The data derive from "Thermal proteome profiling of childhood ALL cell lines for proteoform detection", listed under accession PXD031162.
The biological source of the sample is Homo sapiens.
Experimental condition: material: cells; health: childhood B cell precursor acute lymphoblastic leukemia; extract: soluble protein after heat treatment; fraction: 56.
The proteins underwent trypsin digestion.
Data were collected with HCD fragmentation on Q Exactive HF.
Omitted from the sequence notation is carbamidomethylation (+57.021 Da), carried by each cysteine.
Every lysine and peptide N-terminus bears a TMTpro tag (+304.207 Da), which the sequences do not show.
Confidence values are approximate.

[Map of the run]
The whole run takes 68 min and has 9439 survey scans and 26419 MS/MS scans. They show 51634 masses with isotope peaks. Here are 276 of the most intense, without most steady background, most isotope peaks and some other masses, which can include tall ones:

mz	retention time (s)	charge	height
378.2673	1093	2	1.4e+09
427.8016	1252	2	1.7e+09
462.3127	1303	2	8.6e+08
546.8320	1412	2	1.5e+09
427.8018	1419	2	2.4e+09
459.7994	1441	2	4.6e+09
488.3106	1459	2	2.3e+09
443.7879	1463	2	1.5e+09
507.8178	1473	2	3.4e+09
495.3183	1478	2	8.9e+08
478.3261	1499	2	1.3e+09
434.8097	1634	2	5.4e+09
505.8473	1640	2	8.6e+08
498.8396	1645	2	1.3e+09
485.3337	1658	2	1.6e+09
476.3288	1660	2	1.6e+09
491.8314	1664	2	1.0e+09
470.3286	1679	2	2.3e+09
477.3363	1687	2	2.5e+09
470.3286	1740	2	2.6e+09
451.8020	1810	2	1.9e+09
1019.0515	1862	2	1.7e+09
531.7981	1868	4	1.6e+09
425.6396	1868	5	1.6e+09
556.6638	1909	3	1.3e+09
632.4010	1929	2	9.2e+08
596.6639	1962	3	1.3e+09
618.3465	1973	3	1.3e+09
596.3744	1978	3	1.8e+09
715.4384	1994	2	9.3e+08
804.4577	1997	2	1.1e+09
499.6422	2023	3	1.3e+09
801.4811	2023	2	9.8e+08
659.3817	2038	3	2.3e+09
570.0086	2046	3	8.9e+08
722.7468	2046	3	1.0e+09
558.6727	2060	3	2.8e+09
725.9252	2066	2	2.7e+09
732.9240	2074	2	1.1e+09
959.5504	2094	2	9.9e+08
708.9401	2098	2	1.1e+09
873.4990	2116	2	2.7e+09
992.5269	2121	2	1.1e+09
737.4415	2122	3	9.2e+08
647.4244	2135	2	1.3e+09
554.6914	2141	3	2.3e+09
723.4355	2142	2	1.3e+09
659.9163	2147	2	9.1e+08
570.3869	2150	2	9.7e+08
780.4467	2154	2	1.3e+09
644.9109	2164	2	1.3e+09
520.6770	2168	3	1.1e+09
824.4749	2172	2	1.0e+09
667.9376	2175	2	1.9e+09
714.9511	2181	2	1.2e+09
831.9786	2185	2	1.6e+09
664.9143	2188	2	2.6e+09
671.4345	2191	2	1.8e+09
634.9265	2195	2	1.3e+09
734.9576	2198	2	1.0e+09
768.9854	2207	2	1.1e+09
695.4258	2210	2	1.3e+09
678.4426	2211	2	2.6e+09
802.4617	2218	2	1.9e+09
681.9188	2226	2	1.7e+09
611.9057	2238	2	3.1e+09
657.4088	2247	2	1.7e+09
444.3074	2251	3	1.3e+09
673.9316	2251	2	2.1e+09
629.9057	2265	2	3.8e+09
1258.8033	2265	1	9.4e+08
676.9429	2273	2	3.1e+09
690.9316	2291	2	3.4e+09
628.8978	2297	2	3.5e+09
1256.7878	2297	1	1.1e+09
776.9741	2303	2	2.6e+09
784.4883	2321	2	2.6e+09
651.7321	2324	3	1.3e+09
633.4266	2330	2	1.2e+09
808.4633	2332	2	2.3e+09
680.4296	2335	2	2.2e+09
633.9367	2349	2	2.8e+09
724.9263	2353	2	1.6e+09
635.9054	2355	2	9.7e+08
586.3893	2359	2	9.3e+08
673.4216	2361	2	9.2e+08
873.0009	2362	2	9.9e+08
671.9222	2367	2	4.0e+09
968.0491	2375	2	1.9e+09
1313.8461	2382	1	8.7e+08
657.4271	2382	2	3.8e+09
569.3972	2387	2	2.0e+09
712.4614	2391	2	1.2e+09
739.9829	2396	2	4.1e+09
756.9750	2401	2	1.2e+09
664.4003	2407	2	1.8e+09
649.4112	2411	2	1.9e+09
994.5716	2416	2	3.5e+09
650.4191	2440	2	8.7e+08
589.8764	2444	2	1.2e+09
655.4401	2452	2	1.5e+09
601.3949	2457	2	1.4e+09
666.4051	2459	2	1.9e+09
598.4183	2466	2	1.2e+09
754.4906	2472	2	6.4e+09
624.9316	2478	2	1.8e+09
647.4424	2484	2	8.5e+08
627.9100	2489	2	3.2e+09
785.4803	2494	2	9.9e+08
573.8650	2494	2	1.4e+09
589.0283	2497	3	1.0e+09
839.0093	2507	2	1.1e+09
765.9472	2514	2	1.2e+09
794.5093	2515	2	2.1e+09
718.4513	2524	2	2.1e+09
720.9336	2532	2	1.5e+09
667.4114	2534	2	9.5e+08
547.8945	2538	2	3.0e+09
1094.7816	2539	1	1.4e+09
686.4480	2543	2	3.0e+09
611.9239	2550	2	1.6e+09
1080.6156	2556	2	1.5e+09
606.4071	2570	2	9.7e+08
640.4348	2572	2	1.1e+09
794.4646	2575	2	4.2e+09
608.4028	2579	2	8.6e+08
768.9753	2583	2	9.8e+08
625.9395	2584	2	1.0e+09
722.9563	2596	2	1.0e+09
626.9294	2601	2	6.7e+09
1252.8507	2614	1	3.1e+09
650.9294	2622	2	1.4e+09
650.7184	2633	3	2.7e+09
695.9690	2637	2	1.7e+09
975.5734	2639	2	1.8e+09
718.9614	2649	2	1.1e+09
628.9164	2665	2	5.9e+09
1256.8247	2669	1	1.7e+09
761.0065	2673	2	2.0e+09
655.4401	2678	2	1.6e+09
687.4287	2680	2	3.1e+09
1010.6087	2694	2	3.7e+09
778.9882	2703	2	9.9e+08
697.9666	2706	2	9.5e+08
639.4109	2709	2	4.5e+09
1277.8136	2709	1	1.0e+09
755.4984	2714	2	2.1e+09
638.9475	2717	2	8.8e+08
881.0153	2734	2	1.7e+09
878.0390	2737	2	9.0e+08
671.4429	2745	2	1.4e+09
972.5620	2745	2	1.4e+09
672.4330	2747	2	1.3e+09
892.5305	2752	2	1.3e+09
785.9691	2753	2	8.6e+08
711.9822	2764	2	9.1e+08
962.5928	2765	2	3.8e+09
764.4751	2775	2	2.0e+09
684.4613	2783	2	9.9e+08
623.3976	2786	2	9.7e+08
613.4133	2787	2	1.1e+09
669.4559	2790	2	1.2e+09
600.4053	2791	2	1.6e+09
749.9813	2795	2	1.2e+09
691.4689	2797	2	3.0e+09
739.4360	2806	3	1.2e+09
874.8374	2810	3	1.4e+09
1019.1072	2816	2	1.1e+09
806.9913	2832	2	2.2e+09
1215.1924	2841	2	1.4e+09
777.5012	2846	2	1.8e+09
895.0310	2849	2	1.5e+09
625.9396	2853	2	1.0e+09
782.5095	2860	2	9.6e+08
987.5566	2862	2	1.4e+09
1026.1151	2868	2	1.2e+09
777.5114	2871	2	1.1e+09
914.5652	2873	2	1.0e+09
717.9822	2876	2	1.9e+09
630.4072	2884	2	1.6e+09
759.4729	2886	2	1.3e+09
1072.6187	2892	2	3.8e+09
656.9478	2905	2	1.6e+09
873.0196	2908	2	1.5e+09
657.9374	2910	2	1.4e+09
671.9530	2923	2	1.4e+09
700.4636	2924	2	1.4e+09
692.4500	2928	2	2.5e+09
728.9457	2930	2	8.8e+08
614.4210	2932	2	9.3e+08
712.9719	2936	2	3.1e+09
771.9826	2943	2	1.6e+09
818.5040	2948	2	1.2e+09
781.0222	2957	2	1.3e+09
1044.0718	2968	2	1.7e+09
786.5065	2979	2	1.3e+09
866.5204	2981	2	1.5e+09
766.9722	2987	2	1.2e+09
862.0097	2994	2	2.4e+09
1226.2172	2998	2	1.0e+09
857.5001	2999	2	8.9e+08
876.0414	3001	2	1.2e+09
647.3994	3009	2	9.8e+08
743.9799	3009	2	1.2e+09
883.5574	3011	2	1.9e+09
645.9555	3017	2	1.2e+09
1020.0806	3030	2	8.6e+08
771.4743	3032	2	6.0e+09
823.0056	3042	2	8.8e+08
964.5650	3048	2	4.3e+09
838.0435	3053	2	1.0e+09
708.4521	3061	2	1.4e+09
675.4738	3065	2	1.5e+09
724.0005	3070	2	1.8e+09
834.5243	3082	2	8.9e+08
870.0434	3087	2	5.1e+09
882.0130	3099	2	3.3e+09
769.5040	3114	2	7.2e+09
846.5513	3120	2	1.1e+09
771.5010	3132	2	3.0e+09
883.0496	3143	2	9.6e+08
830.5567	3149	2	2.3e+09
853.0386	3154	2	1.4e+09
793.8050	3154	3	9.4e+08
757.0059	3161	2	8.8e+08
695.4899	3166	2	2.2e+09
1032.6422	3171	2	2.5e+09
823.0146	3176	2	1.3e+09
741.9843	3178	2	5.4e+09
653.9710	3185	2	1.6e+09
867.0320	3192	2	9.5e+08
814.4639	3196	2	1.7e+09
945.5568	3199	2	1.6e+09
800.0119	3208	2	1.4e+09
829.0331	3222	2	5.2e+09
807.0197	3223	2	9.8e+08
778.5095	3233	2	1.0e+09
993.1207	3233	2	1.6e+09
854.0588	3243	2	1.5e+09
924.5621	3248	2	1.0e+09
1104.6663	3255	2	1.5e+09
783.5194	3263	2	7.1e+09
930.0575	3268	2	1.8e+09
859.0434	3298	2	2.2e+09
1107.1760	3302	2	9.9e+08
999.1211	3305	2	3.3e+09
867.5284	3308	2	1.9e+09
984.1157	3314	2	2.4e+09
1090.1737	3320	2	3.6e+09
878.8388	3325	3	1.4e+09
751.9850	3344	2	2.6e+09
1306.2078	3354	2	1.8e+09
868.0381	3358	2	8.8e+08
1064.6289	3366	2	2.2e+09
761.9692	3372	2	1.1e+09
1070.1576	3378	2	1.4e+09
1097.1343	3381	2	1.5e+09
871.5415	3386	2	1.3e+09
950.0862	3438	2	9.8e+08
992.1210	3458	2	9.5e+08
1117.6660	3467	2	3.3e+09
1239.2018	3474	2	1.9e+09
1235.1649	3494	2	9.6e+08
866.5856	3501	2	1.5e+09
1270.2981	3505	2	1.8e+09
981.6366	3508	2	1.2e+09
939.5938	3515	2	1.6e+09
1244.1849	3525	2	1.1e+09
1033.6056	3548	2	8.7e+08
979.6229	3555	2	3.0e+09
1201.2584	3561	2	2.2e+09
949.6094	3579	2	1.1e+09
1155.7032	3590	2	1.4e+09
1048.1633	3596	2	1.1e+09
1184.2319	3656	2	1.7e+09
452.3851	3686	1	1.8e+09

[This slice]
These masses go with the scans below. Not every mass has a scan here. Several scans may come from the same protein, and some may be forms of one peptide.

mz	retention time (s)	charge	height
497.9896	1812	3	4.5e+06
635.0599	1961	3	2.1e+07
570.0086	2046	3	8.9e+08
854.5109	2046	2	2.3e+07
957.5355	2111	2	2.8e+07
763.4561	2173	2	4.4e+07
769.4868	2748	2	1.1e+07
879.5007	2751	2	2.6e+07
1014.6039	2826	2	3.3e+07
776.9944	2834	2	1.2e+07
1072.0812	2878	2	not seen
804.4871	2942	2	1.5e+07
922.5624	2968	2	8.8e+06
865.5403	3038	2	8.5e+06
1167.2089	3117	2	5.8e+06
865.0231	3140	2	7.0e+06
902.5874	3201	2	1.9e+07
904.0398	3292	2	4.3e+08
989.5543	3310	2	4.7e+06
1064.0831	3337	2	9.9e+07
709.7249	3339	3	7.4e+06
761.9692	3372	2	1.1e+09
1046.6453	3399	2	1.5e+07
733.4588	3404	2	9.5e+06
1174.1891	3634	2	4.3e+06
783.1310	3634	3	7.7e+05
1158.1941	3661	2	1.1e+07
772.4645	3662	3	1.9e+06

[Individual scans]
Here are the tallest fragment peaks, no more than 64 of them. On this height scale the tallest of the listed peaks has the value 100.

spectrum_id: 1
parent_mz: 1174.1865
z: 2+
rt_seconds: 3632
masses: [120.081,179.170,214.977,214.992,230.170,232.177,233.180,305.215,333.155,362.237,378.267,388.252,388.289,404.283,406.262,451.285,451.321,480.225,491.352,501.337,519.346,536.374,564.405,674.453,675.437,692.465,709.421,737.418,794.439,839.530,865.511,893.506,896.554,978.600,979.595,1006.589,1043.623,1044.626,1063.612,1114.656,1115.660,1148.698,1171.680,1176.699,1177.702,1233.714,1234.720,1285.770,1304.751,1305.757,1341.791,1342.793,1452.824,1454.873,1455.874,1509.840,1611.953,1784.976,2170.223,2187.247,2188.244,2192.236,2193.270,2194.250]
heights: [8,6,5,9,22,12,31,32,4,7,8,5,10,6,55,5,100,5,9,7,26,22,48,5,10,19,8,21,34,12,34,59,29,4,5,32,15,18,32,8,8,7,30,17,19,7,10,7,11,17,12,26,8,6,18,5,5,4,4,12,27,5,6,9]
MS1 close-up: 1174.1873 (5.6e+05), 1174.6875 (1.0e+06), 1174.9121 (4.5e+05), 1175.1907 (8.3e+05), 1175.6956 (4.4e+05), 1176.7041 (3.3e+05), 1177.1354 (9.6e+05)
Rank 1: TIW(diox)GVLGLGAFGFQLK (90%)
Protein: 3'(2'),5'-bisphosphate nucleotidase 1 (BPNT1, O95861)
Peaks accounted for: 120.08 Imm-F | 305.22 intact tag | 333.16 int. GFQ | 378.27 a1 | 406.26 b1 | 451.32 y1 | 480.23 int. FGFQ | 491.35 a2 | 501.34 b2-H2O | 519.35 b2 | 564.41 y2 | 674.45 y3-H2O | 675.44 y3-NH3 | 692.47 y3 | 709.42 a3 | 737.42 b3 | 794.44 b4 | 839.53 y4 | 865.51 a5 | 893.51 b5 | 896.55 y5 | 978.60 a6 | 979.60 a6 isotope | 1006.59 b6 | 1043.62 y6 | 1044.63 y6 isotope | 1063.61 b7 | 1114.66 y7 | 1115.66 y7 isotope | 1148.70 a8 | 1171.68 y8 | 1176.70 b8 | 1177.70 b8 isotope | 1233.71 b9 | 1234.72 b9 isotope | 1304.75 b10 | 1341.79 y10 | 1454.87 y11

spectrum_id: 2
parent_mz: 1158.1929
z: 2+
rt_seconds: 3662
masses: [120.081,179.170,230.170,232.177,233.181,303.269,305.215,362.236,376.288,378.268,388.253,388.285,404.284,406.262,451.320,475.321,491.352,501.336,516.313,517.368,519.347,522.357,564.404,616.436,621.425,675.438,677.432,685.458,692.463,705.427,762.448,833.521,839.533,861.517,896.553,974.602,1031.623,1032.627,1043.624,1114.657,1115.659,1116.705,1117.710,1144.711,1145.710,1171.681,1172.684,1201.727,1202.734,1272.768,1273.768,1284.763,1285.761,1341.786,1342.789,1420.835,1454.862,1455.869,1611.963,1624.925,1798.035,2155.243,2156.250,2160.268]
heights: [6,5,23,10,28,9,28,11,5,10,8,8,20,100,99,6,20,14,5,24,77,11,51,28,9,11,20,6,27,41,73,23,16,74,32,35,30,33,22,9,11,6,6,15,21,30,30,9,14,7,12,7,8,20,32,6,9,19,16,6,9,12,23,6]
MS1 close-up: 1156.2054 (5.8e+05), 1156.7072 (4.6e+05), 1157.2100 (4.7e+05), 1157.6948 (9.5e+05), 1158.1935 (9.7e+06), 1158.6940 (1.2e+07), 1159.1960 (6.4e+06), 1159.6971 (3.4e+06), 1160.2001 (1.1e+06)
Compared with scan 1, this peptide measures about 31.99 Da lighter. The peaks in common include scan 1's y3, y4, y5, y6, y7, y8, y10 and y11. Moved by the same mass: that scan's b3 to 705.43, b4 to 762.45, b5 to 861.52, b6 to 974.60, b7 to 1031.62.
Rank 1: TIWGVLGLGAFGFQLK (99%)
Protein: 3'(2'),5'-bisphosphate nucleotidase 1 (BPNT1, O95861)
Peaks accounted for: 120.08 Imm-F | 305.22 intact tag | 378.27 a1 | 406.26 b1 | 451.32 y1 | 491.35 a2 | 501.34 b2-H2O | 519.35 b2 | 564.40 y2 | 675.44 y3-NH3 | 677.43 a3 | 692.46 y3 | 705.43 b3 | 762.45 b4 | 833.52 a5 | 839.53 y4 | 861.52 b5 | 896.55 y5 | 974.60 b6 | 1031.62 b7 | 1032.63 b7 isotope | 1043.62 y6 | 1114.66 y7 | 1115.66 y7 isotope | 1116.71 a8 | 1117.71 a8 isotope | 1144.71 b8 | 1145.71 b8 isotope | 1171.68 y8 | 1172.68 y8 isotope | 1201.73 b9 | 1272.77 b10 | 1284.76 y9 | 1285.76 y9 isotope | 1341.79 y10 | 1342.79 y10 isotope | 1454.86 y11

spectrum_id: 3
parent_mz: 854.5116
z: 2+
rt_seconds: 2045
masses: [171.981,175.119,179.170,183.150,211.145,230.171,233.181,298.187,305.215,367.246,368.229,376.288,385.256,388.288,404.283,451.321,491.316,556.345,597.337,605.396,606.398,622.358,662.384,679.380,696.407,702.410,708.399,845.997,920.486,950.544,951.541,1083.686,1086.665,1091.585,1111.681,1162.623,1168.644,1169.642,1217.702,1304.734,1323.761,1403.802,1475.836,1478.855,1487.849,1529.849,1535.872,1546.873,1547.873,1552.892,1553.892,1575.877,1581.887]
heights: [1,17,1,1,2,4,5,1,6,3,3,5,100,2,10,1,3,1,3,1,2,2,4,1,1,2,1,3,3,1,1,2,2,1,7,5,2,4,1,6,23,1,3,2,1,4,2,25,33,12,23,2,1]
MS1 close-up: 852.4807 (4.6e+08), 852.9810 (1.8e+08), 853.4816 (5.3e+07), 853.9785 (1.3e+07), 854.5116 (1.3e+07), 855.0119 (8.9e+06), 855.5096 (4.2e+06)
Rank 1: VSMGKPDPLR (99%)
Protein: Ribonuclease H2 subunit C (RNASEH2C, Q8TDP1)
Peaks accounted for: 175.12 y1 | 183.15 int. PL-CO | 211.15 int. PL | 305.22 intact tag | 367.25 y3-H2O | 368.23 y3-NH3 | 376.29 a1 | 385.26 y3 | 404.28 b1 | 491.32 b2 | 556.35 b5++ | 597.34 y5 | 622.36 b3 | 662.38 b7++ | 679.38 b4 | 702.41 int. GKPD | 846.00 p-NH3++ | 1083.69 a5 | 1086.67 y7 | 1111.68 b5 | 1217.70 y8 | 1304.73 y9 | 1323.76 b7

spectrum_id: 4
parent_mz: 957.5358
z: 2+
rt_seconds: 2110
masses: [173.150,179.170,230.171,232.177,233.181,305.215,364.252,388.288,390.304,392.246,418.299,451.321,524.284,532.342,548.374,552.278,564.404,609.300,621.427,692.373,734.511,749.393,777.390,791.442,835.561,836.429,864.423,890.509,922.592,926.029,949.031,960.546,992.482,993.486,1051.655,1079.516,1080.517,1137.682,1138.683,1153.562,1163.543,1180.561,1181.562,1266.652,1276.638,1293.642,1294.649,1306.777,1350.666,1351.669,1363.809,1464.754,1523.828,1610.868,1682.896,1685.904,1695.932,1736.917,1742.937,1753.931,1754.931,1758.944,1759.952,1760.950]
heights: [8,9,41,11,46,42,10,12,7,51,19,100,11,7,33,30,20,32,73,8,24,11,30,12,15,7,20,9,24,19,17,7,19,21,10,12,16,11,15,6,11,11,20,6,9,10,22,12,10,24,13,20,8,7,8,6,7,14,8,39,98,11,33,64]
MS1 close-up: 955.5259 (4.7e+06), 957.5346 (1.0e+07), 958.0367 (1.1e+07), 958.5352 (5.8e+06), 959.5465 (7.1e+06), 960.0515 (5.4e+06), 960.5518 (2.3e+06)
Rank 1: SCGPASQSTLGLK (99%)
Protein: Nucleolar and spindle-associated protein 1 (NUSAP1, Q9BXS6)
Peaks accounted for: 305.22 intact tag | 364.25 a1 | 392.25 b1 | 451.32 y1 | 524.28 a2 | 552.28 b2 | 564.40 y2 | 609.30 b3 | 621.43 y3 | 734.51 y4 | 749.39 a5 | 777.39 b5 | 835.56 y5 | 836.43 a6 | 864.42 b6 | 922.59 y6 | 949.03 p-NH3++ | 992.48 b7 | 993.49 b7 isotope | 1079.52 b8 | 1137.68 y8 | 1138.68 y8 isotope | 1163.54 b9-NH3 | 1180.56 b9 | 1293.64 b10 | 1350.67 b11

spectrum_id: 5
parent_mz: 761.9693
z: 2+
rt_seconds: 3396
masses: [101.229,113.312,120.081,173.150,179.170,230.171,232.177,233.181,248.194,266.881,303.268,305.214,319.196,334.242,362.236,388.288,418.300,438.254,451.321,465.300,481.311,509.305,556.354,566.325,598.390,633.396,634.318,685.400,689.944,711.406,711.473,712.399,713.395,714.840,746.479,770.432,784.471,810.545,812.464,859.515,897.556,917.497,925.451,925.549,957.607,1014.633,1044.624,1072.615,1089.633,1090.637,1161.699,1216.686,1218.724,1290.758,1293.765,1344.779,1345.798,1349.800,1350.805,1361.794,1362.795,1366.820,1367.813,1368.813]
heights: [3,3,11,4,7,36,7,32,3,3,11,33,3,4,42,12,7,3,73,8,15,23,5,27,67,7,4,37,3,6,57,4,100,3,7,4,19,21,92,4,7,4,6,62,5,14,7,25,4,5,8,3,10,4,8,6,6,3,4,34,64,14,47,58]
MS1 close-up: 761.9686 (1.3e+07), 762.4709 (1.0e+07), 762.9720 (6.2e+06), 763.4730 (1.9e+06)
Rank 1: GFGFVLFK (99%)
Protein: Heterogeneous nuclear ribonucleoprotein D0 (HNRNPD, Q14103) (or a close relative)
Peaks accounted for: 120.08 Imm-F | 305.21 intact tag | 334.24 a1 | 362.24 b1 | 451.32 y1 | 481.31 a2 | 509.31 b2 | 566.33 b3 | 598.39 y2 | 685.40 a4 | 711.47 y3 | 713.40 b4 | 784.47 a5 | 810.55 y4 | 812.46 b5 | 897.56 a6 | 925.55 b6 | 957.61 y5 | 1014.63 y6 | 1044.62 a7 | 1072.62 b7 | 1161.70 y7

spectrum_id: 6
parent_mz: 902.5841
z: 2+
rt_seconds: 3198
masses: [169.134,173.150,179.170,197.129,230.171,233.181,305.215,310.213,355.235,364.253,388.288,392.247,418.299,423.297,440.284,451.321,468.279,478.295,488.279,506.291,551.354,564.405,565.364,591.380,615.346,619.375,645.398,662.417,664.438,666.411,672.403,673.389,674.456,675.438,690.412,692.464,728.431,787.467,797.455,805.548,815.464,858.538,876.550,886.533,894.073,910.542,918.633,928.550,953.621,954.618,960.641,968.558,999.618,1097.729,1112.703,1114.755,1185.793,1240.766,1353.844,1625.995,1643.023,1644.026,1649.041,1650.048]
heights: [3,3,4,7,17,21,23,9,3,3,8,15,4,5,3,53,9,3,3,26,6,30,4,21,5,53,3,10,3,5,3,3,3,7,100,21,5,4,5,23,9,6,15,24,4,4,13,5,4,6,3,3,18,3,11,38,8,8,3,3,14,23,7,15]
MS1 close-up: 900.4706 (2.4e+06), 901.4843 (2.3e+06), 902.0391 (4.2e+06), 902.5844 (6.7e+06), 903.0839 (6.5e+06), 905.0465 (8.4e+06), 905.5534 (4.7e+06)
Rank 1: SNLAPVILQLK (99%)
Protein: Probable ATP-dependent RNA helicase DHX35 (DHX35, Q9H5Z1)
Peaks accounted for: 169.13 int. PV-CO | 197.13 int. PV | 305.22 intact tag | 310.21 int. PVI | 355.24 int. ILQ | 364.25 a1 | 392.25 b1 | 423.30 int. PVIL | 451.32 y1 | 478.30 a2 | 488.28 b2-H2O | 506.29 b2 | 551.35 int. PVILQ | 564.41 y2 | 591.38 a3 | 619.38 b3 | 662.42 a4 | 664.44 int. PVILQL | 672.40 b4-H2O | 673.39 b4-NH3 | 674.46 y3-H2O | 675.44 y3-NH3 | 690.41 b4 | 692.46 y3 | 787.47 b5 | 805.55 y4 | 858.54 a6 | 886.53 b6 | 894.07 p-NH3++ | 918.63 y5 | 999.62 b7 | 1097.73 y7-NH3 | 1112.70 b8 | 1114.76 y7 | 1185.79 y8 | 1240.77 b9 | 1353.84 b10

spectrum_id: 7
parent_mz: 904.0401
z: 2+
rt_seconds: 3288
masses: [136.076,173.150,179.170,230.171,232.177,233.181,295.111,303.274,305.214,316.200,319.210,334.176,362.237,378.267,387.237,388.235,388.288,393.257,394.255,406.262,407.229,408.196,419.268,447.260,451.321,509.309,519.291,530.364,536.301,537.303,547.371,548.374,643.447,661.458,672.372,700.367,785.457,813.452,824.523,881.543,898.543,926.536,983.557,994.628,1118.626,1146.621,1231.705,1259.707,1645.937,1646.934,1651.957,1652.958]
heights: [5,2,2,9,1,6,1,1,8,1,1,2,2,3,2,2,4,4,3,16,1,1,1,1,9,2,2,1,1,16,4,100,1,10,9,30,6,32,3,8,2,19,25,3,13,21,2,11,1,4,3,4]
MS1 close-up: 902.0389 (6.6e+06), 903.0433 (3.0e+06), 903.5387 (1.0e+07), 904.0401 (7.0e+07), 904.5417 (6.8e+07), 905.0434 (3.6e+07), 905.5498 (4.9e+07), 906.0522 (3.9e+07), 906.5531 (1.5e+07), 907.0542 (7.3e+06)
Rank 1: TMYLLGYIPK (99%)
Protein: Coatomer subunit beta' (COPB2, P35606)
Peaks accounted for: 136.08 Imm-Y | 295.11 int. MY | 305.21 intact tag | 334.18 int. LGY | 378.27 a1 | 406.26 b1 | 408.20 int. MYL | 447.26 int. YLLG | 451.32 y1 | 509.31 a2 | 519.29 b2-H2O | 530.36 y2-H2O | 537.30 b2 | 548.37 y2 | 643.45 y3-H2O | 661.46 y3 | 672.37 a3 | 700.37 b3 | 785.46 a4 | 813.45 b4 | 824.52 y4 | 881.54 y5 | 898.54 a5 | 926.54 b5 | 983.56 b6 | 994.63 y6 | 1118.63 a7 | 1146.62 b7 | 1231.71 a8 | 1259.71 b8

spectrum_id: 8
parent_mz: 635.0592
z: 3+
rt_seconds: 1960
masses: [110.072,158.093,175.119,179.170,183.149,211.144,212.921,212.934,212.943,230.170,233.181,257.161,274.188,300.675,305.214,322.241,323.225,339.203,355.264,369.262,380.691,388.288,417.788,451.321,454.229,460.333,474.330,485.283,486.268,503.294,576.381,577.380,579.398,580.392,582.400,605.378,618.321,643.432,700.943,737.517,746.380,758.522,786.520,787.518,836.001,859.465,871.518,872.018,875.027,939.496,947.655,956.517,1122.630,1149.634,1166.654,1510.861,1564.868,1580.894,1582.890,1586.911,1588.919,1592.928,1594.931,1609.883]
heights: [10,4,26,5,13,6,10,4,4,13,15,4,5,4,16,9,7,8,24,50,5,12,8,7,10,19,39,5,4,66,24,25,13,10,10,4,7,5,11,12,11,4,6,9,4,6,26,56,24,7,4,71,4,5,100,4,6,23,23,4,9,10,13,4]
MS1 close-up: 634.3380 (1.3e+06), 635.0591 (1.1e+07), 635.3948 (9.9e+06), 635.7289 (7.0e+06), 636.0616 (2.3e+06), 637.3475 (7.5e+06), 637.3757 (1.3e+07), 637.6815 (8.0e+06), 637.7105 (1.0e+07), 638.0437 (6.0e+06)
Rank 1: KPIPLQDQTVR (99%)
Protein: G patch domain-containing protein 1 (GPATCH1, Q9BRR8)
Peaks accounted for: 158.09 y1-NH3 | 175.12 y1 | 183.15 int. PI-CO | 211.14 int. PI | 257.16 y2-NH3 | 274.19 y2 | 305.21 intact tag | 339.20 int. PLQ | 369.26 b1++ | 417.79 b2++ | 454.23 int. PLQD | 474.33 b3++ | 485.28 y4-H2O | 486.27 y4-NH3 | 503.29 y4 | 579.40 b5++ | 618.32 y5 | 643.43 b6++ | 700.94 b7++ | 737.52 b1 | 746.38 y6 | 859.47 y7 | 939.50 y8-NH3 | 947.66 b3 | 956.52 y8 | 1149.63 y10-NH3 | 1166.65 y10

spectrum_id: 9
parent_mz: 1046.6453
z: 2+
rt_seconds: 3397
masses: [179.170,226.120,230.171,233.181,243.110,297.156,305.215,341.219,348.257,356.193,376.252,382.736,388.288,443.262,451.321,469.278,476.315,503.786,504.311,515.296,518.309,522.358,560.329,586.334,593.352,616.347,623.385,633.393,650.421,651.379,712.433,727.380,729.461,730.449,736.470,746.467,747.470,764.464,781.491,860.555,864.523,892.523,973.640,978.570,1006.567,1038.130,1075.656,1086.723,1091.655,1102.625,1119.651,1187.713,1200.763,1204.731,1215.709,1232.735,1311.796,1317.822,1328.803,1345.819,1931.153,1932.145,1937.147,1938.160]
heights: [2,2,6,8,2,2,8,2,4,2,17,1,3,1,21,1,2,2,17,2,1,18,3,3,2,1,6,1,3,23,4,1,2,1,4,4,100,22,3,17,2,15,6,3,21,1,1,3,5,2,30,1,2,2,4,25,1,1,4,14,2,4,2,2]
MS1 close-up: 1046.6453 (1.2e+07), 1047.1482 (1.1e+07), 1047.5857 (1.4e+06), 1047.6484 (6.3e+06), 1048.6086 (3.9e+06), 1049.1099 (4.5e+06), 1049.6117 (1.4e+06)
Rank 1: AQFLQNLLLPQAK (99%)
Protein: HAUS augmin-like complex subunit 5 (HAUS5, O94927)
Peaks accounted for: 226.12 int. PQ | 243.11 int. QN | 297.16 int. PQA | 305.22 intact tag | 341.22 int. NLL | 348.26 a1 | 356.19 int. LQN | 376.25 b1 | 451.32 y1 | 469.28 int. LQNL | 476.32 a2 | 504.31 b2 | 522.36 y2 | 623.39 a3 | 633.39 y3-NH3 | 650.42 y3 | 651.38 b3 | 729.46 y4-H2O | 730.45 y4-NH3 | 736.47 a4 | 747.47 y4 | 764.46 b4 | 860.56 y5 | 864.52 a5 | 892.52 b5 | 973.64 y6 | 978.57 a6 | 1006.57 b6 | 1038.13 p-NH3++ | 1086.72 y7 | 1091.66 a7 | 1102.63 b7-NH3 | 1119.65 b7 | 1200.76 y8 | 1215.71 b8-NH3 | 1232.74 b8 | 1311.80 y9-NH3 | 1317.82 a9 | 1345.82 b9

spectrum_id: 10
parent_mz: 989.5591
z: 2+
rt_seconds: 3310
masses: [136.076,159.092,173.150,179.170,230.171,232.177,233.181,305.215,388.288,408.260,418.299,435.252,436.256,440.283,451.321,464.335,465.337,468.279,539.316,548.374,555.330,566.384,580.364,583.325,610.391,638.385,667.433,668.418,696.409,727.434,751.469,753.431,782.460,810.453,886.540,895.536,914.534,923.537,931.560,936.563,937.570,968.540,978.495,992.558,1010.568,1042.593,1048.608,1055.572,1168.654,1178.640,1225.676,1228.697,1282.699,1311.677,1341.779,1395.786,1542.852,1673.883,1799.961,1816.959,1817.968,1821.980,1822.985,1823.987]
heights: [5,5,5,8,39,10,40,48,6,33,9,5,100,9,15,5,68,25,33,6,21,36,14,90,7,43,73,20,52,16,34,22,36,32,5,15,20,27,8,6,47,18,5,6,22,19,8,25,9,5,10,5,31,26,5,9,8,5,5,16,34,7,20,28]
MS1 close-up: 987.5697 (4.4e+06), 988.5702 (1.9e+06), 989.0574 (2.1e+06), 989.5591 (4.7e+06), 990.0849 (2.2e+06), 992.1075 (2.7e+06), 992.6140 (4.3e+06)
Rank 1: no confident match

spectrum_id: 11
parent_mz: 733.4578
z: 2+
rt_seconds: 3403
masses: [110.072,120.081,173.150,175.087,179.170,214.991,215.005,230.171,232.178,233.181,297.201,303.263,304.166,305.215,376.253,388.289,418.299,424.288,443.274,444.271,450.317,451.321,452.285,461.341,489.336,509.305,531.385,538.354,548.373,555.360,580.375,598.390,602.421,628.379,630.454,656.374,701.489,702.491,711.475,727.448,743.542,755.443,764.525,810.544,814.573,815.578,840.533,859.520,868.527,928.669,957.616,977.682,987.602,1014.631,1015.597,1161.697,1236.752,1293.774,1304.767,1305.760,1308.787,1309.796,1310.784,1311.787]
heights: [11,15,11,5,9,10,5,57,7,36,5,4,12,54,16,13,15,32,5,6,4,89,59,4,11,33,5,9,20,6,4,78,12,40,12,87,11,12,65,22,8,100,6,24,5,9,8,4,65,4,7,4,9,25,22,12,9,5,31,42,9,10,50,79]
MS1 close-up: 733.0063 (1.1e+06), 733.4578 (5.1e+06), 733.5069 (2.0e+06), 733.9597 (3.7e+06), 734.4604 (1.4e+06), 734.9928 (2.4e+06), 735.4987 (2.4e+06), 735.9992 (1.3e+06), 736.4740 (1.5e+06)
Against scan 5, the neutral mass is about 57.02 Da lighter. The peaks in common include scan 5's y1, y2, y3, y4, y5 and y6. Shifted by that mass: that scan's b2 to 452.29 (b1 here), b3 to 509.31 (b2 here), b4 to 656.37 (b3 here), b5 to 755.44 (b4 here), b6 to 868.53 (b5 here).
Rank 1: FGFVLFK (99%)
Protein: Heterogeneous nuclear ribonucleoprotein D0 (HNRNPD, Q14103) (or a close relative)
Peaks accounted for: 120.08 Imm-F | 304.17 int. GFV | 305.22 intact tag | 424.29 a1 | 451.32 y1 | 452.29 b1 | 509.31 b2 | 580.38 y2-H2O | 598.39 y2 | 628.38 a3 | 656.37 b3 | 711.48 y3 | 727.45 a4 | 755.44 b4 | 810.54 y4 | 840.53 a5 | 868.53 b5 | 957.62 y5 | 987.60 a6 | 1014.63 y6 | 1015.60 b6

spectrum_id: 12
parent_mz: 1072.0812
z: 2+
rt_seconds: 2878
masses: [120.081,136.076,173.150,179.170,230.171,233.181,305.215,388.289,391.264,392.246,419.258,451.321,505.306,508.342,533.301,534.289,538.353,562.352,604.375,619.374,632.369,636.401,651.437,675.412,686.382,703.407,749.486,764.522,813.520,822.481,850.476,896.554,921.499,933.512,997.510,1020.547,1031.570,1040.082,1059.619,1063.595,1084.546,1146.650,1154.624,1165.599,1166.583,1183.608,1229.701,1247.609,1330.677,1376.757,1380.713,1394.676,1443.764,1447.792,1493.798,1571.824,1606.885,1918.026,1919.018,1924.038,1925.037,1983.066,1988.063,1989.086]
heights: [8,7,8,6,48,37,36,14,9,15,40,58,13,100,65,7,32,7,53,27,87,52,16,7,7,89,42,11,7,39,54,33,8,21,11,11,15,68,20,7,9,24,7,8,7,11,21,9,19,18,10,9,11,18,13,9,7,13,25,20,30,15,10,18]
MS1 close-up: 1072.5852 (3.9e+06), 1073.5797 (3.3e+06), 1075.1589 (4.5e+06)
Rank 1: NNVAFM(ox)SYFLQGK (99%)
Protein: Coatomer subunit beta' (COPB2, P35606)
Peaks accounted for: 120.08 Imm-F | 136.08 Imm-Y | 305.22 intact tag | 391.26 a1 | 419.26 b1 | 451.32 y1 | 505.31 a2 | 508.34 y2 | 533.30 b2 | 604.38 a3 | 619.37 y3-NH3 | 632.37 b3 | 636.40 y3 | 675.41 a4 | 686.38 b4-NH3 | 703.41 b4 | 749.49 y4 | 822.48 a5 | 850.48 b5 | 896.55 y5 | 933.51 b6-CH4SO | 997.51 b6 | 1020.55 b7-CH4SO | 1040.08 p-CH4SO++ | 1059.62 y6 | 1084.55 b7 | 1146.65 y7 | 1183.61 b8-CH4SO | 1247.61 b8 | 1330.68 b9-CH4SO | 1376.76 y9-CH4SO | 1394.68 b9 | 1443.76 b10-CH4SO | 1447.79 y10-CH4SO | 1571.82 b11-CH4SO

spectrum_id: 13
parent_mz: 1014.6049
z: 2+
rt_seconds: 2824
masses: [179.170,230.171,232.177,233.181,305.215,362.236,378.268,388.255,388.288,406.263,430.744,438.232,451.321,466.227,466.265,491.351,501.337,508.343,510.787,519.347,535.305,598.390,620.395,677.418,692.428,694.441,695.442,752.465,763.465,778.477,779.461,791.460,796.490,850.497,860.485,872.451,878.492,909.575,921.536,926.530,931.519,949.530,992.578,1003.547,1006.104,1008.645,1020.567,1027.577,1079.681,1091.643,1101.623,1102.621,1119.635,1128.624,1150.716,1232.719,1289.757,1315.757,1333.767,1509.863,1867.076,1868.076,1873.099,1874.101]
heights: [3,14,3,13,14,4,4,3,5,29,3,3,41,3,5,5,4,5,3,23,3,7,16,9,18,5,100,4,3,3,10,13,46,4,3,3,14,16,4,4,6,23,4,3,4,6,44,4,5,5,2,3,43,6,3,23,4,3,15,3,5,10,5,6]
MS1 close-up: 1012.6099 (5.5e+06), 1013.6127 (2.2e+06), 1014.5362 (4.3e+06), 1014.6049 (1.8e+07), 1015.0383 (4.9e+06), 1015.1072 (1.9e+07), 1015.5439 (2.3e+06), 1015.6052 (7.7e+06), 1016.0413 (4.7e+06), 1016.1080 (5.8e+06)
Rank 1: TITGNSAAVITPFK (99%)
Protein: Nucleolar and spindle-associated protein 1 (NUSAP1, Q9BXS6)
Peaks accounted for: 305.22 intact tag | 378.27 a1 | 406.26 b1 | 451.32 y1 | 491.35 a2 | 501.34 b2-H2O | 519.35 b2 | 598.39 y2 | 620.40 b3 | 677.42 b4 | 695.44 y3 | 763.47 a5 | 778.48 y4-H2O | 779.46 y4-NH3 | 791.46 b5 | 796.49 y4 | 850.50 a6 | 860.49 b6-H2O | 878.49 b6 | 909.58 y5 | 921.54 a7 | 931.52 b7-H2O | 949.53 b7 | 992.58 a8 | 1003.55 b8-NH3 | 1008.65 y6 | 1020.57 b8 | 1079.68 y7 | 1091.64 a9 | 1101.62 b9-H2O | 1102.62 b9-H2O isotope | 1119.64 b9 | 1150.72 y8 | 1232.72 b10 | 1315.76 b11-H2O | 1333.77 b11 | 1509.86 y12

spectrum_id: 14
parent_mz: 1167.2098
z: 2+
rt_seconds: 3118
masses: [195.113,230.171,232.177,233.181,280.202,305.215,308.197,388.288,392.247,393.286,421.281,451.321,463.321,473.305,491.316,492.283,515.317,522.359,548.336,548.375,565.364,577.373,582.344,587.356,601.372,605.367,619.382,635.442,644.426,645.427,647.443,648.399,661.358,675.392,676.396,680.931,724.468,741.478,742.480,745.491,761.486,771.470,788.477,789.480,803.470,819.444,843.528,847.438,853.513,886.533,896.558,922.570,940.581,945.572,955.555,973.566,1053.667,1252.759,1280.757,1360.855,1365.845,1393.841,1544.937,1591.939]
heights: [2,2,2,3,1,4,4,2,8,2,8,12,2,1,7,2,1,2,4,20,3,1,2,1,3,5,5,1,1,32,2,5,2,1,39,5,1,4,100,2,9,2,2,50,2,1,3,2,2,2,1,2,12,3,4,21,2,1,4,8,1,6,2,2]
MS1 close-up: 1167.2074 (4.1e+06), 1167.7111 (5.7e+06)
Rank 1: SVGQLPSPPLLPTPPPK (99%)
Protein: Phosphatase and actin regulator 3 (PHACTR3, Q96KR7)
Peaks accounted for: 195.11 int. PP | 305.22 intact tag | 308.20 int. PPL | 392.25 b1 | 421.28 int. PPLL | 451.32 y1 | 463.32 a2 | 473.31 b2-H2O | 491.32 b2 | 492.28 int. PSPPL | 548.34 b3 | 548.38 y2 | 605.37 int. PSPPLL | 619.38 int. PPLLPT | 645.43 y3 | 648.40 a4 | 676.40 b4 | 680.93 y10++ | 724.47 y4-H2O | 742.48 y4 | 761.49 a5 | 771.47 b5-H2O | 789.48 b5 | 843.53 y5 | 886.53 b6 | 922.57 y6-H2O | 940.58 y6 | 945.57 a7 | 955.56 b7-H2O | 973.57 b7 | 1053.67 y7 | 1252.76 a10 | 1280.76 b10 | 1360.86 y10 | 1365.85 a11 | 1393.84 b11 | 1544.94 y12 | 1591.94 b13

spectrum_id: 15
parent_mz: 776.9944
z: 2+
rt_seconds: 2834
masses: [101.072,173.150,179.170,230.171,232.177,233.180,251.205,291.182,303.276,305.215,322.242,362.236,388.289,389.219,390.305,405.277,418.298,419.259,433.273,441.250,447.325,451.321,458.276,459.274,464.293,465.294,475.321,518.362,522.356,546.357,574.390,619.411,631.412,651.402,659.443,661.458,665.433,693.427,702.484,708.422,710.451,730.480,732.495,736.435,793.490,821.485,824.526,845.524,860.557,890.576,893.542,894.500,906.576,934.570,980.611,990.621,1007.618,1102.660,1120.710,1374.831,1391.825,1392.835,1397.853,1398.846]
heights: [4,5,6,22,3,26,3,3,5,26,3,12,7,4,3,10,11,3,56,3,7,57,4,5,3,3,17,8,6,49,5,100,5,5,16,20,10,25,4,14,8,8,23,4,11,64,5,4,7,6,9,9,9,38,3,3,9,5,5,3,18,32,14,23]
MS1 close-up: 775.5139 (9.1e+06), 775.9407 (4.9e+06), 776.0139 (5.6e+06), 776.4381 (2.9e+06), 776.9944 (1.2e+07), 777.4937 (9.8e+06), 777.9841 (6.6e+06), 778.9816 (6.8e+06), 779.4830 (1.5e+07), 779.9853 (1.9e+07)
Rank 1: QLFQLPAK (99%)
Protein: Mortality factor 4-like protein 2 (MORF4L2, Q15014)
Peaks accounted for: 101.07 Imm-Q | 305.22 intact tag | 389.22 int. LFQ | 405.28 a1 | 433.27 b1 | 451.32 y1 | 518.36 a2 | 522.36 y2 | 546.36 b2 | 619.41 y3 | 665.43 a3 | 693.43 b3 | 732.50 y4 | 793.49 a4 | 821.49 b4 | 860.56 y5 | 906.58 a5 | 934.57 b5 | 1007.62 y6 | 1102.66 b7 | 1120.71 y7

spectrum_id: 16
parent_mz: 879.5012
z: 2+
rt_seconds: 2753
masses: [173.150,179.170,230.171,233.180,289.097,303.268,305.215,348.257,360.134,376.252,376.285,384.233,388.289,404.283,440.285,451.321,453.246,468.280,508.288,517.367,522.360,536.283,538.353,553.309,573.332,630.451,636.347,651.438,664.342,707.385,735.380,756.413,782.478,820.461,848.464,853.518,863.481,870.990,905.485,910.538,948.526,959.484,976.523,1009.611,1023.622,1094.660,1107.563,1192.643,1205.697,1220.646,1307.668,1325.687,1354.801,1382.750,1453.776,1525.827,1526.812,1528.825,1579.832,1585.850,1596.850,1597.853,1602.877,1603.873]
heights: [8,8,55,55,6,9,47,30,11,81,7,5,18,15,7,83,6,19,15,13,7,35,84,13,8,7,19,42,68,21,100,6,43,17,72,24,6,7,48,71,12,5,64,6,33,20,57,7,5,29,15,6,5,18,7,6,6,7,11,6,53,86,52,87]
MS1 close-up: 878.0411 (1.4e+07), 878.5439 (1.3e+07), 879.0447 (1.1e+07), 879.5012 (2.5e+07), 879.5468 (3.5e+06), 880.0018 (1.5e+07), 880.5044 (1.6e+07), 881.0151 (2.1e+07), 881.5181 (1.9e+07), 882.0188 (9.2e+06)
Rank 1: ACQALGAMLSK (99%)
Protein: Negative elongation factor C/D (NELFCD, Q8IXH7)
Peaks accounted for: 289.10 int. CQ | 305.22 intact tag | 348.26 a1 | 360.13 int. CQA | 376.25 b1 | 451.32 y1 | 508.29 a2 | 536.28 b2 | 538.35 y2 | 636.35 a3 | 651.44 y3 | 664.34 b3 | 707.39 a4 | 735.38 b4 | 782.48 y4 | 848.46 b5 | 853.52 y5 | 870.99 p-NH3++ | 905.49 b6 | 910.54 y6 | 948.53 a7 | 976.52 b7 | 1023.62 y7 | 1094.66 y8 | 1107.56 b8 | 1205.70 y9-NH3 | 1220.65 b9 | 1382.75 y10

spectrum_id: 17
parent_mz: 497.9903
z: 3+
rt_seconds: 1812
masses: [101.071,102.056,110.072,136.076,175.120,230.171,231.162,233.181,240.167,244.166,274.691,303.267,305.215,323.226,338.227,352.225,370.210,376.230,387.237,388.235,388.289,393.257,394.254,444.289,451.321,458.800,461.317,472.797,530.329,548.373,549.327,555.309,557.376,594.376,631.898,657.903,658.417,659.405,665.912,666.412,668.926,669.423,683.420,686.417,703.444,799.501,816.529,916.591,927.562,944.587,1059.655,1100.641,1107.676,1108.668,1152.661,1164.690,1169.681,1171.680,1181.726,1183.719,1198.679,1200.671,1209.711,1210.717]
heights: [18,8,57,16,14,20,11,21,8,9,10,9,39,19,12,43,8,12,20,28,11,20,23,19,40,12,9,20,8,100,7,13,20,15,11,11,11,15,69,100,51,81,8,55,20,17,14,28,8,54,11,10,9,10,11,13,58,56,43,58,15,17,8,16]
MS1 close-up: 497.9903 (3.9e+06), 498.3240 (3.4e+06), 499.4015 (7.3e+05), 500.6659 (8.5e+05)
Rank 1: RIEIQPK (98%)
Protein: Coatomer subunit beta' (COPB2, P35606)
Peaks accounted for: 101.07 Imm-Q | 102.06 Imm-E | 231.16 b1++ | 274.69 y2++ | 305.22 intact tag | 352.23 b3++ | 451.32 y1 | 461.32 b1 | 472.80 b5++ | 548.37 y2 | 557.38 b2-NH3 | 659.41 y3-NH3 | 686.42 b3-NH3 | 703.44 b3 | 799.50 b4-NH3 | 816.53 b4 | 916.59 a5 | 927.56 b5-NH3 | 944.59 b5

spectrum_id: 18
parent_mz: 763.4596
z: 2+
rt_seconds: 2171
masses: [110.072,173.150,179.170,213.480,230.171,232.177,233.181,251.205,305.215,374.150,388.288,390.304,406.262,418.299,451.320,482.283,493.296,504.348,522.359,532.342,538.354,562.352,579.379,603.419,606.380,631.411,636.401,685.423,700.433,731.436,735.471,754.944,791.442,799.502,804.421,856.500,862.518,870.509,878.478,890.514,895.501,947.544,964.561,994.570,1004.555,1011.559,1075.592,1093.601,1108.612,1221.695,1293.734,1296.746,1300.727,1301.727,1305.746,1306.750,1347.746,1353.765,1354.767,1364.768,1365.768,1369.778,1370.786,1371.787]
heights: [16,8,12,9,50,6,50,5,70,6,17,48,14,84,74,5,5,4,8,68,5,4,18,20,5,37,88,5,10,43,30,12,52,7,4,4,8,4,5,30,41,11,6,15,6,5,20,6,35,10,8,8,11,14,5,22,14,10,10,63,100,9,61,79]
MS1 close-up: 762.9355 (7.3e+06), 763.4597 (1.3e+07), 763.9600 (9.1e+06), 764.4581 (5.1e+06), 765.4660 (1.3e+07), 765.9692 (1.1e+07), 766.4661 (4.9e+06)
Rank 1: INVCVGQK (99%)
Protein: WD repeat-containing protein 37 (WDR37, Q9Y2I8)
Peaks accounted for: 305.22 intact tag | 374.15 int. NVC | 390.30 a1 | 418.30 b1 | 451.32 y1 | 504.35 a2 | 532.34 b2 | 562.35 y2-NH3 | 579.38 y2 | 603.42 a3 | 631.41 b3 | 636.40 y3 | 735.47 y4 | 754.94 p-NH3++ | 791.44 b4 | 862.52 a5 | 878.48 y5-NH3 | 890.51 b5 | 895.50 y5 | 994.57 y6 | 1075.59 b7 | 1108.61 y7

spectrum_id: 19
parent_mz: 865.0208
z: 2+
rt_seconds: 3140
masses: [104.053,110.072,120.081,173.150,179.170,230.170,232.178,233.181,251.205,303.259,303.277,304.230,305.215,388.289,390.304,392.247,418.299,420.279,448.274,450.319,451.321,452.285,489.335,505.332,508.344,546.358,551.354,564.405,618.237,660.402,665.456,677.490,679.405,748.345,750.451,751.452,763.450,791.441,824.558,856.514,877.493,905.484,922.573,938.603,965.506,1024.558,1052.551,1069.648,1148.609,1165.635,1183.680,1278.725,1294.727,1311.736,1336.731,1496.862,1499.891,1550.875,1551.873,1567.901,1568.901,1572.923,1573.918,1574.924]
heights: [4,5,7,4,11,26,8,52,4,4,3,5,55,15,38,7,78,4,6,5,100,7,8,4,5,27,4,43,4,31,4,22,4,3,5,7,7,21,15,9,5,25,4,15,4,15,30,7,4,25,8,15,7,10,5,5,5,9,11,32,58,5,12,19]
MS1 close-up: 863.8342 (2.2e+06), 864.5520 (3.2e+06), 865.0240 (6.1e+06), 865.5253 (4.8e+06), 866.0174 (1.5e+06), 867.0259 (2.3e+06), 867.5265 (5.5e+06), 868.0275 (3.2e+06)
Rank 1: IQNMNFLLK (99%)
Protein: Kinectin (KTN1, Q86UP2)
Peaks accounted for: 104.05 Imm-M | 120.08 Imm-F | 305.22 intact tag | 390.30 a1 | 418.30 b1 | 451.32 y1 | 546.36 b2 | 564.41 y2 | 660.40 b3 | 677.49 y3 | 763.45 a4 | 791.44 b4 | 824.56 y4 | 856.51 p-NH3++ | 877.49 a5 | 905.48 b5 | 938.60 y5 | 1024.56 a6 | 1052.55 b6 | 1069.65 y6 | 1148.61 b7-NH3 | 1165.64 b7 | 1183.68 y7 | 1278.73 b8 | 1294.73 y8-NH3 | 1311.74 y8

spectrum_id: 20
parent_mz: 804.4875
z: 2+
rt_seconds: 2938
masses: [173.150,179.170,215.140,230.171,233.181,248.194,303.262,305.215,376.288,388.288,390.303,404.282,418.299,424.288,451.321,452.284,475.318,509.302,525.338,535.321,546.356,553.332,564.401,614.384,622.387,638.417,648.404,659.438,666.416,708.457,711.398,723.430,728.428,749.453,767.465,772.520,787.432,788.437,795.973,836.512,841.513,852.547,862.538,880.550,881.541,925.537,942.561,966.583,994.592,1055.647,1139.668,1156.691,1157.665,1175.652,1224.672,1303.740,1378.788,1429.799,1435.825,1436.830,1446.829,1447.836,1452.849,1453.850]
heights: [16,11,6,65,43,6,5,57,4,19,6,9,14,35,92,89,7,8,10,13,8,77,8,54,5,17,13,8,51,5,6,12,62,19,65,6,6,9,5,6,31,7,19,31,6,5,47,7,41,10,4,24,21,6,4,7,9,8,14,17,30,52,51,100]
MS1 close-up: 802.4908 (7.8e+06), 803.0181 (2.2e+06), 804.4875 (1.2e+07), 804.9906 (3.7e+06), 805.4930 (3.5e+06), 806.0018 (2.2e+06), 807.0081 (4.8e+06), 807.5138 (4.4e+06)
Rank 1: FTITLNYK (99%)
Protein: F-box only protein 7 (FBXO7, Q9Y3I1)
Peaks accounted for: 215.14 int. TI | 305.22 intact tag | 424.29 a1 | 451.32 y1 | 452.28 b1 | 525.34 a2 | 535.32 b2-H2O | 553.33 b2 | 614.38 y2 | 638.42 a3 | 648.40 b3-H2O | 666.42 b3 | 711.40 y3-NH3 | 728.43 y3 | 749.45 b4-H2O | 767.47 b4 | 795.97 p-NH3++ | 841.51 y4 | 862.54 b5-H2O | 880.55 b5 | 925.54 y5-NH3 | 942.56 y5 | 994.59 b6 | 1055.65 y6 | 1139.67 y7-NH3 | 1156.69 y7 | 1157.67 b7

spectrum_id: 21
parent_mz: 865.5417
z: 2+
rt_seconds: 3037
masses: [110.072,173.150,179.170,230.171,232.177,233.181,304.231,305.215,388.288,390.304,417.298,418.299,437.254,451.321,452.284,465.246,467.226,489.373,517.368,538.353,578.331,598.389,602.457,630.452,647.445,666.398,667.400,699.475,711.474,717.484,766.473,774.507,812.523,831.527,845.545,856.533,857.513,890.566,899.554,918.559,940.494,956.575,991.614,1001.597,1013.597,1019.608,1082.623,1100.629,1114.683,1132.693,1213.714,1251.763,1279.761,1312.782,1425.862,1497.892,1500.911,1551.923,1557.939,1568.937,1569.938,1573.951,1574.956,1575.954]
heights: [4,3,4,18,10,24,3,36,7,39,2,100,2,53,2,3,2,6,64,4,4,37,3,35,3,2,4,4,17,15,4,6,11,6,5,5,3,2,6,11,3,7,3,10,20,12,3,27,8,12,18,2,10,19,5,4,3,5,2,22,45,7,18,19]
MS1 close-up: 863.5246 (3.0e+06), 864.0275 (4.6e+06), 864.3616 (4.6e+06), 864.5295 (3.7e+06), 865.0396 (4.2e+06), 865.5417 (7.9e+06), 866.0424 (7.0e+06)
Rank 1: IVLSGGSTLFK (99%)
Protein: Beta-centractin (ACTR1B, P42025) (or a close relative)
Peaks accounted for: 305.22 intact tag | 390.30 a1 | 418.30 b1 | 451.32 y1 | 489.37 a2 | 517.37 b2 | 598.39 y2 | 602.46 a3 | 630.45 b3 | 699.48 b4-H2O | 711.47 y3 | 717.48 b4 | 774.51 b5 | 812.52 y4 | 831.53 b6 | 856.53 p-H2O++ | 890.57 a7 | 899.55 y5 | 918.56 b7 | 956.58 y6 | 991.61 a8 | 1001.60 b8-H2O | 1013.60 y7 | 1019.61 b8 | 1082.62 y8-H2O | 1100.63 y8 | 1114.68 b9-H2O | 1132.69 b9 | 1213.71 y9 | 1251.76 a10 | 1279.76 b10 | 1312.78 y10

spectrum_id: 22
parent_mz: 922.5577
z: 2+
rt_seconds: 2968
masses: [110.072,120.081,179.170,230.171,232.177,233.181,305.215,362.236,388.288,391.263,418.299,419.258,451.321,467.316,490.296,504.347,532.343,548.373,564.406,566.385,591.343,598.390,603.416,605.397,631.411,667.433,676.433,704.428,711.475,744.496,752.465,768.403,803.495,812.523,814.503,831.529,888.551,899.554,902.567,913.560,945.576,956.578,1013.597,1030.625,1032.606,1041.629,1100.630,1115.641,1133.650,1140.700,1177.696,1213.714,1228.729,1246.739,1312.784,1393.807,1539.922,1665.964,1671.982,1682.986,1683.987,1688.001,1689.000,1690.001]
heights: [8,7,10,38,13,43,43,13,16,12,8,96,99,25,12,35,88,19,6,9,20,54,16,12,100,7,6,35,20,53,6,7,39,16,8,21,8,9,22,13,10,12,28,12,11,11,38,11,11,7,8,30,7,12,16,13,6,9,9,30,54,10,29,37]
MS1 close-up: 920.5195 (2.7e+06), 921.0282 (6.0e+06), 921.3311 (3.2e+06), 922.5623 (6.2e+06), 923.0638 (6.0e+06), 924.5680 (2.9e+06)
Compared with scan 21, the neutral mass is about 114.03 Da heavier. Recurring here: scan 21's y3, y4, y5, y6, y7, y8, y9 and y10. Moved by the same mass: that scan's b1 to 532.34 (b2 here), b2 to 631.41 (b3 here), b3 to 744.50 (b4 here), b4 to 831.53 (b5 here), b5 to 888.55 (b6 here).
Rank 1: NIVLSGGSTLFK (90%)
Protein: Beta-centractin (ACTR1B, P42025) (or a close relative)
Peaks accounted for: 120.08 Imm-F | 305.22 intact tag | 391.26 a1 | 419.26 b1 | 451.32 y1 | 504.35 a2 | 532.34 b2 | 598.39 y2 | 603.42 a3 | 631.41 b3 | 704.43 y11-H2O++ | 711.48 y3 | 744.50 b4 | 812.52 y4 | 814.50 b5-NH3 | 831.53 b5 | 888.55 b6 | 899.55 y5 | 913.56 p-H2O++ | 945.58 b7 | 956.58 y6 | 1013.60 y7 | 1032.61 b8 | 1100.63 y8 | 1115.64 b9-H2O | 1133.65 b9 | 1213.71 y9 | 1228.73 b10-H2O | 1246.74 b10 | 1312.78 y10 | 1393.81 b11

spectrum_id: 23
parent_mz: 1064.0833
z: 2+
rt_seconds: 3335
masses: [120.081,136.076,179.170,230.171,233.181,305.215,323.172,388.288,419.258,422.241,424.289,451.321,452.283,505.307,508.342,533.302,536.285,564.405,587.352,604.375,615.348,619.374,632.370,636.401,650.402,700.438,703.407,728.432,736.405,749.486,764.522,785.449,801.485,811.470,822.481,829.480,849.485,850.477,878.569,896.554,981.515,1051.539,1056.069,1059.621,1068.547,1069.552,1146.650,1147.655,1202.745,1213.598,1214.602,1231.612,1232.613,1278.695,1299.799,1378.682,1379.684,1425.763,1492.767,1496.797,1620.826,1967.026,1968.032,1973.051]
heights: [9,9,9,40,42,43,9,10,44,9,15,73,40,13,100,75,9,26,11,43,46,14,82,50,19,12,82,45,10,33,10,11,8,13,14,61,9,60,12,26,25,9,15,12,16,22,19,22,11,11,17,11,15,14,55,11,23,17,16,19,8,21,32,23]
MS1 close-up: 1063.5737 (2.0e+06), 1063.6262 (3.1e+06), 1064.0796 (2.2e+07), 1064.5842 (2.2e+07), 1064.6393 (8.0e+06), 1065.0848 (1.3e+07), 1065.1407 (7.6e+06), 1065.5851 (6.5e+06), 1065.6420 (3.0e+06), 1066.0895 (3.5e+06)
Compared with scan 12, the neutral mass is about 16.00 Da lighter. Recurring here: that scan's b5, y1, y2, y3, y4, y5, y6 and y7. Moved by the same mass: scan 12's b6 to 981.52, b7 to 1068.55, b8 to 1231.61, b9 to 1378.68.
Rank 1: NNVAFMSYFLQGK (99%)
Protein: Coatomer subunit beta' (COPB2, P35606)
Peaks accounted for: 120.08 Imm-F | 136.08 Imm-Y | 305.22 intact tag | 419.26 b1 | 451.32 y1 | 505.31 a2 | 508.34 y2 | 533.30 b2 | 604.38 a3 | 615.35 b3-NH3 | 619.37 y3-NH3 | 632.37 b3 | 636.40 y3 | 703.41 b4 | 749.49 y4 | 822.48 a5 | 850.48 b5 | 896.55 y5 | 981.52 b6 | 1059.62 y6 | 1068.55 b7 | 1146.65 y7 | 1147.66 y7 isotope | 1213.60 b8-H2O | 1231.61 b8 | 1232.61 b8 isotope | 1378.68 b9

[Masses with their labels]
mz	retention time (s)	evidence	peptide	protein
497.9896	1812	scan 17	RIEIQPK	COPB2
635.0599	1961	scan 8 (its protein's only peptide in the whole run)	KPIPLQDQTVR	GPATCH1 (rests on one peptide)
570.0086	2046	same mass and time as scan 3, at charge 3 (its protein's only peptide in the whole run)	VSMGKPDPLR	RNASEH2C (rests on one peptide)
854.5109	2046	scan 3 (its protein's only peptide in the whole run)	VSMGKPDPLR	RNASEH2C (rests on one peptide)
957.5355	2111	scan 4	SCGPASQSTLGLK	NUSAP1
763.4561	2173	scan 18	INVCVGQK	WDR37
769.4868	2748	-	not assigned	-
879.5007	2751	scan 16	ACQALGAMLSK	NELFCD
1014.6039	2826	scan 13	TITGNSAAVITPFK	NUSAP1
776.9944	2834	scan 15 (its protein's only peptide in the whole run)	QLFQLPAK	MORF4L2 (rests on one peptide)
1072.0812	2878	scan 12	NNVAFM(ox)SYFLQGK	COPB2
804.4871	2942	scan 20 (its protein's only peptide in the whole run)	FTITLNYK	FBXO7 (rests on one peptide)
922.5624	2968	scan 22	NIVLSGGSTLFK	ACTR1B (or a close relative)
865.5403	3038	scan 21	IVLSGGSTLFK	ACTR1B (or a close relative)
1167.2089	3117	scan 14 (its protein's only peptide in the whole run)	SVGQLPSPPLLPTPPPK	PHACTR3 (rests on one peptide)
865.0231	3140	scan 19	IQNMNFLLK	KTN1
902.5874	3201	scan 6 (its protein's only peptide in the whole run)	SNLAPVILQLK	DHX35 (rests on one peptide)
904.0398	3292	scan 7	TMYLLGYIPK	COPB2
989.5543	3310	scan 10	not assigned	-
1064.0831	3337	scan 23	NNVAFMSYFLQGK	COPB2
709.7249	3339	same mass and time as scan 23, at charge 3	NNVAFMSYFLQGK	COPB2
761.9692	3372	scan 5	GFGFVLFK	HNRNPD (or a close relative)
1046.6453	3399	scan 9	AQFLQNLLLPQAK	HAUS5
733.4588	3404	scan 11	FGFVLFK	HNRNPD (or a close relative)
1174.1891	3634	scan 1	TIW(diox)GVLGLGAFGFQLK	BPNT1
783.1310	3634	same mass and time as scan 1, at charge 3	TIW(diox)GVLGLGAFGFQLK	BPNT1
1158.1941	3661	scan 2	TIWGVLGLGAFGFQLK	BPNT1
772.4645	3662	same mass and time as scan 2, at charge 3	TIWGVLGLGAFGFQLK	BPNT1

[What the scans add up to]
- Scans 4 and 13: 2 peptides of Nucleolar and spindle-associated protein 1 (NUSAP1, Q9BXS6). These scans cover residues 255-267 and 328-341 of its 441 residues.
- Scans 5 and 11: 2 peptides of Heterogeneous nuclear ribonucleoprotein D0 (HNRNPD, Q14103). These scans cover residues 139-146 of its 355 residues. Each could also come from a close relative.
- Scans 7, 12, 17 and 23: 3 peptides of Coatomer subunit beta' (COPB2, P35606). These scans cover residues 460-466, 560-569 and 725-737 of its 906 residues.
- Scans 21 and 22: 2 peptides of Beta-centractin (ACTR1B, P42025). These scans cover residues 297-308 of its 376 residues. Each could also come from a close relative.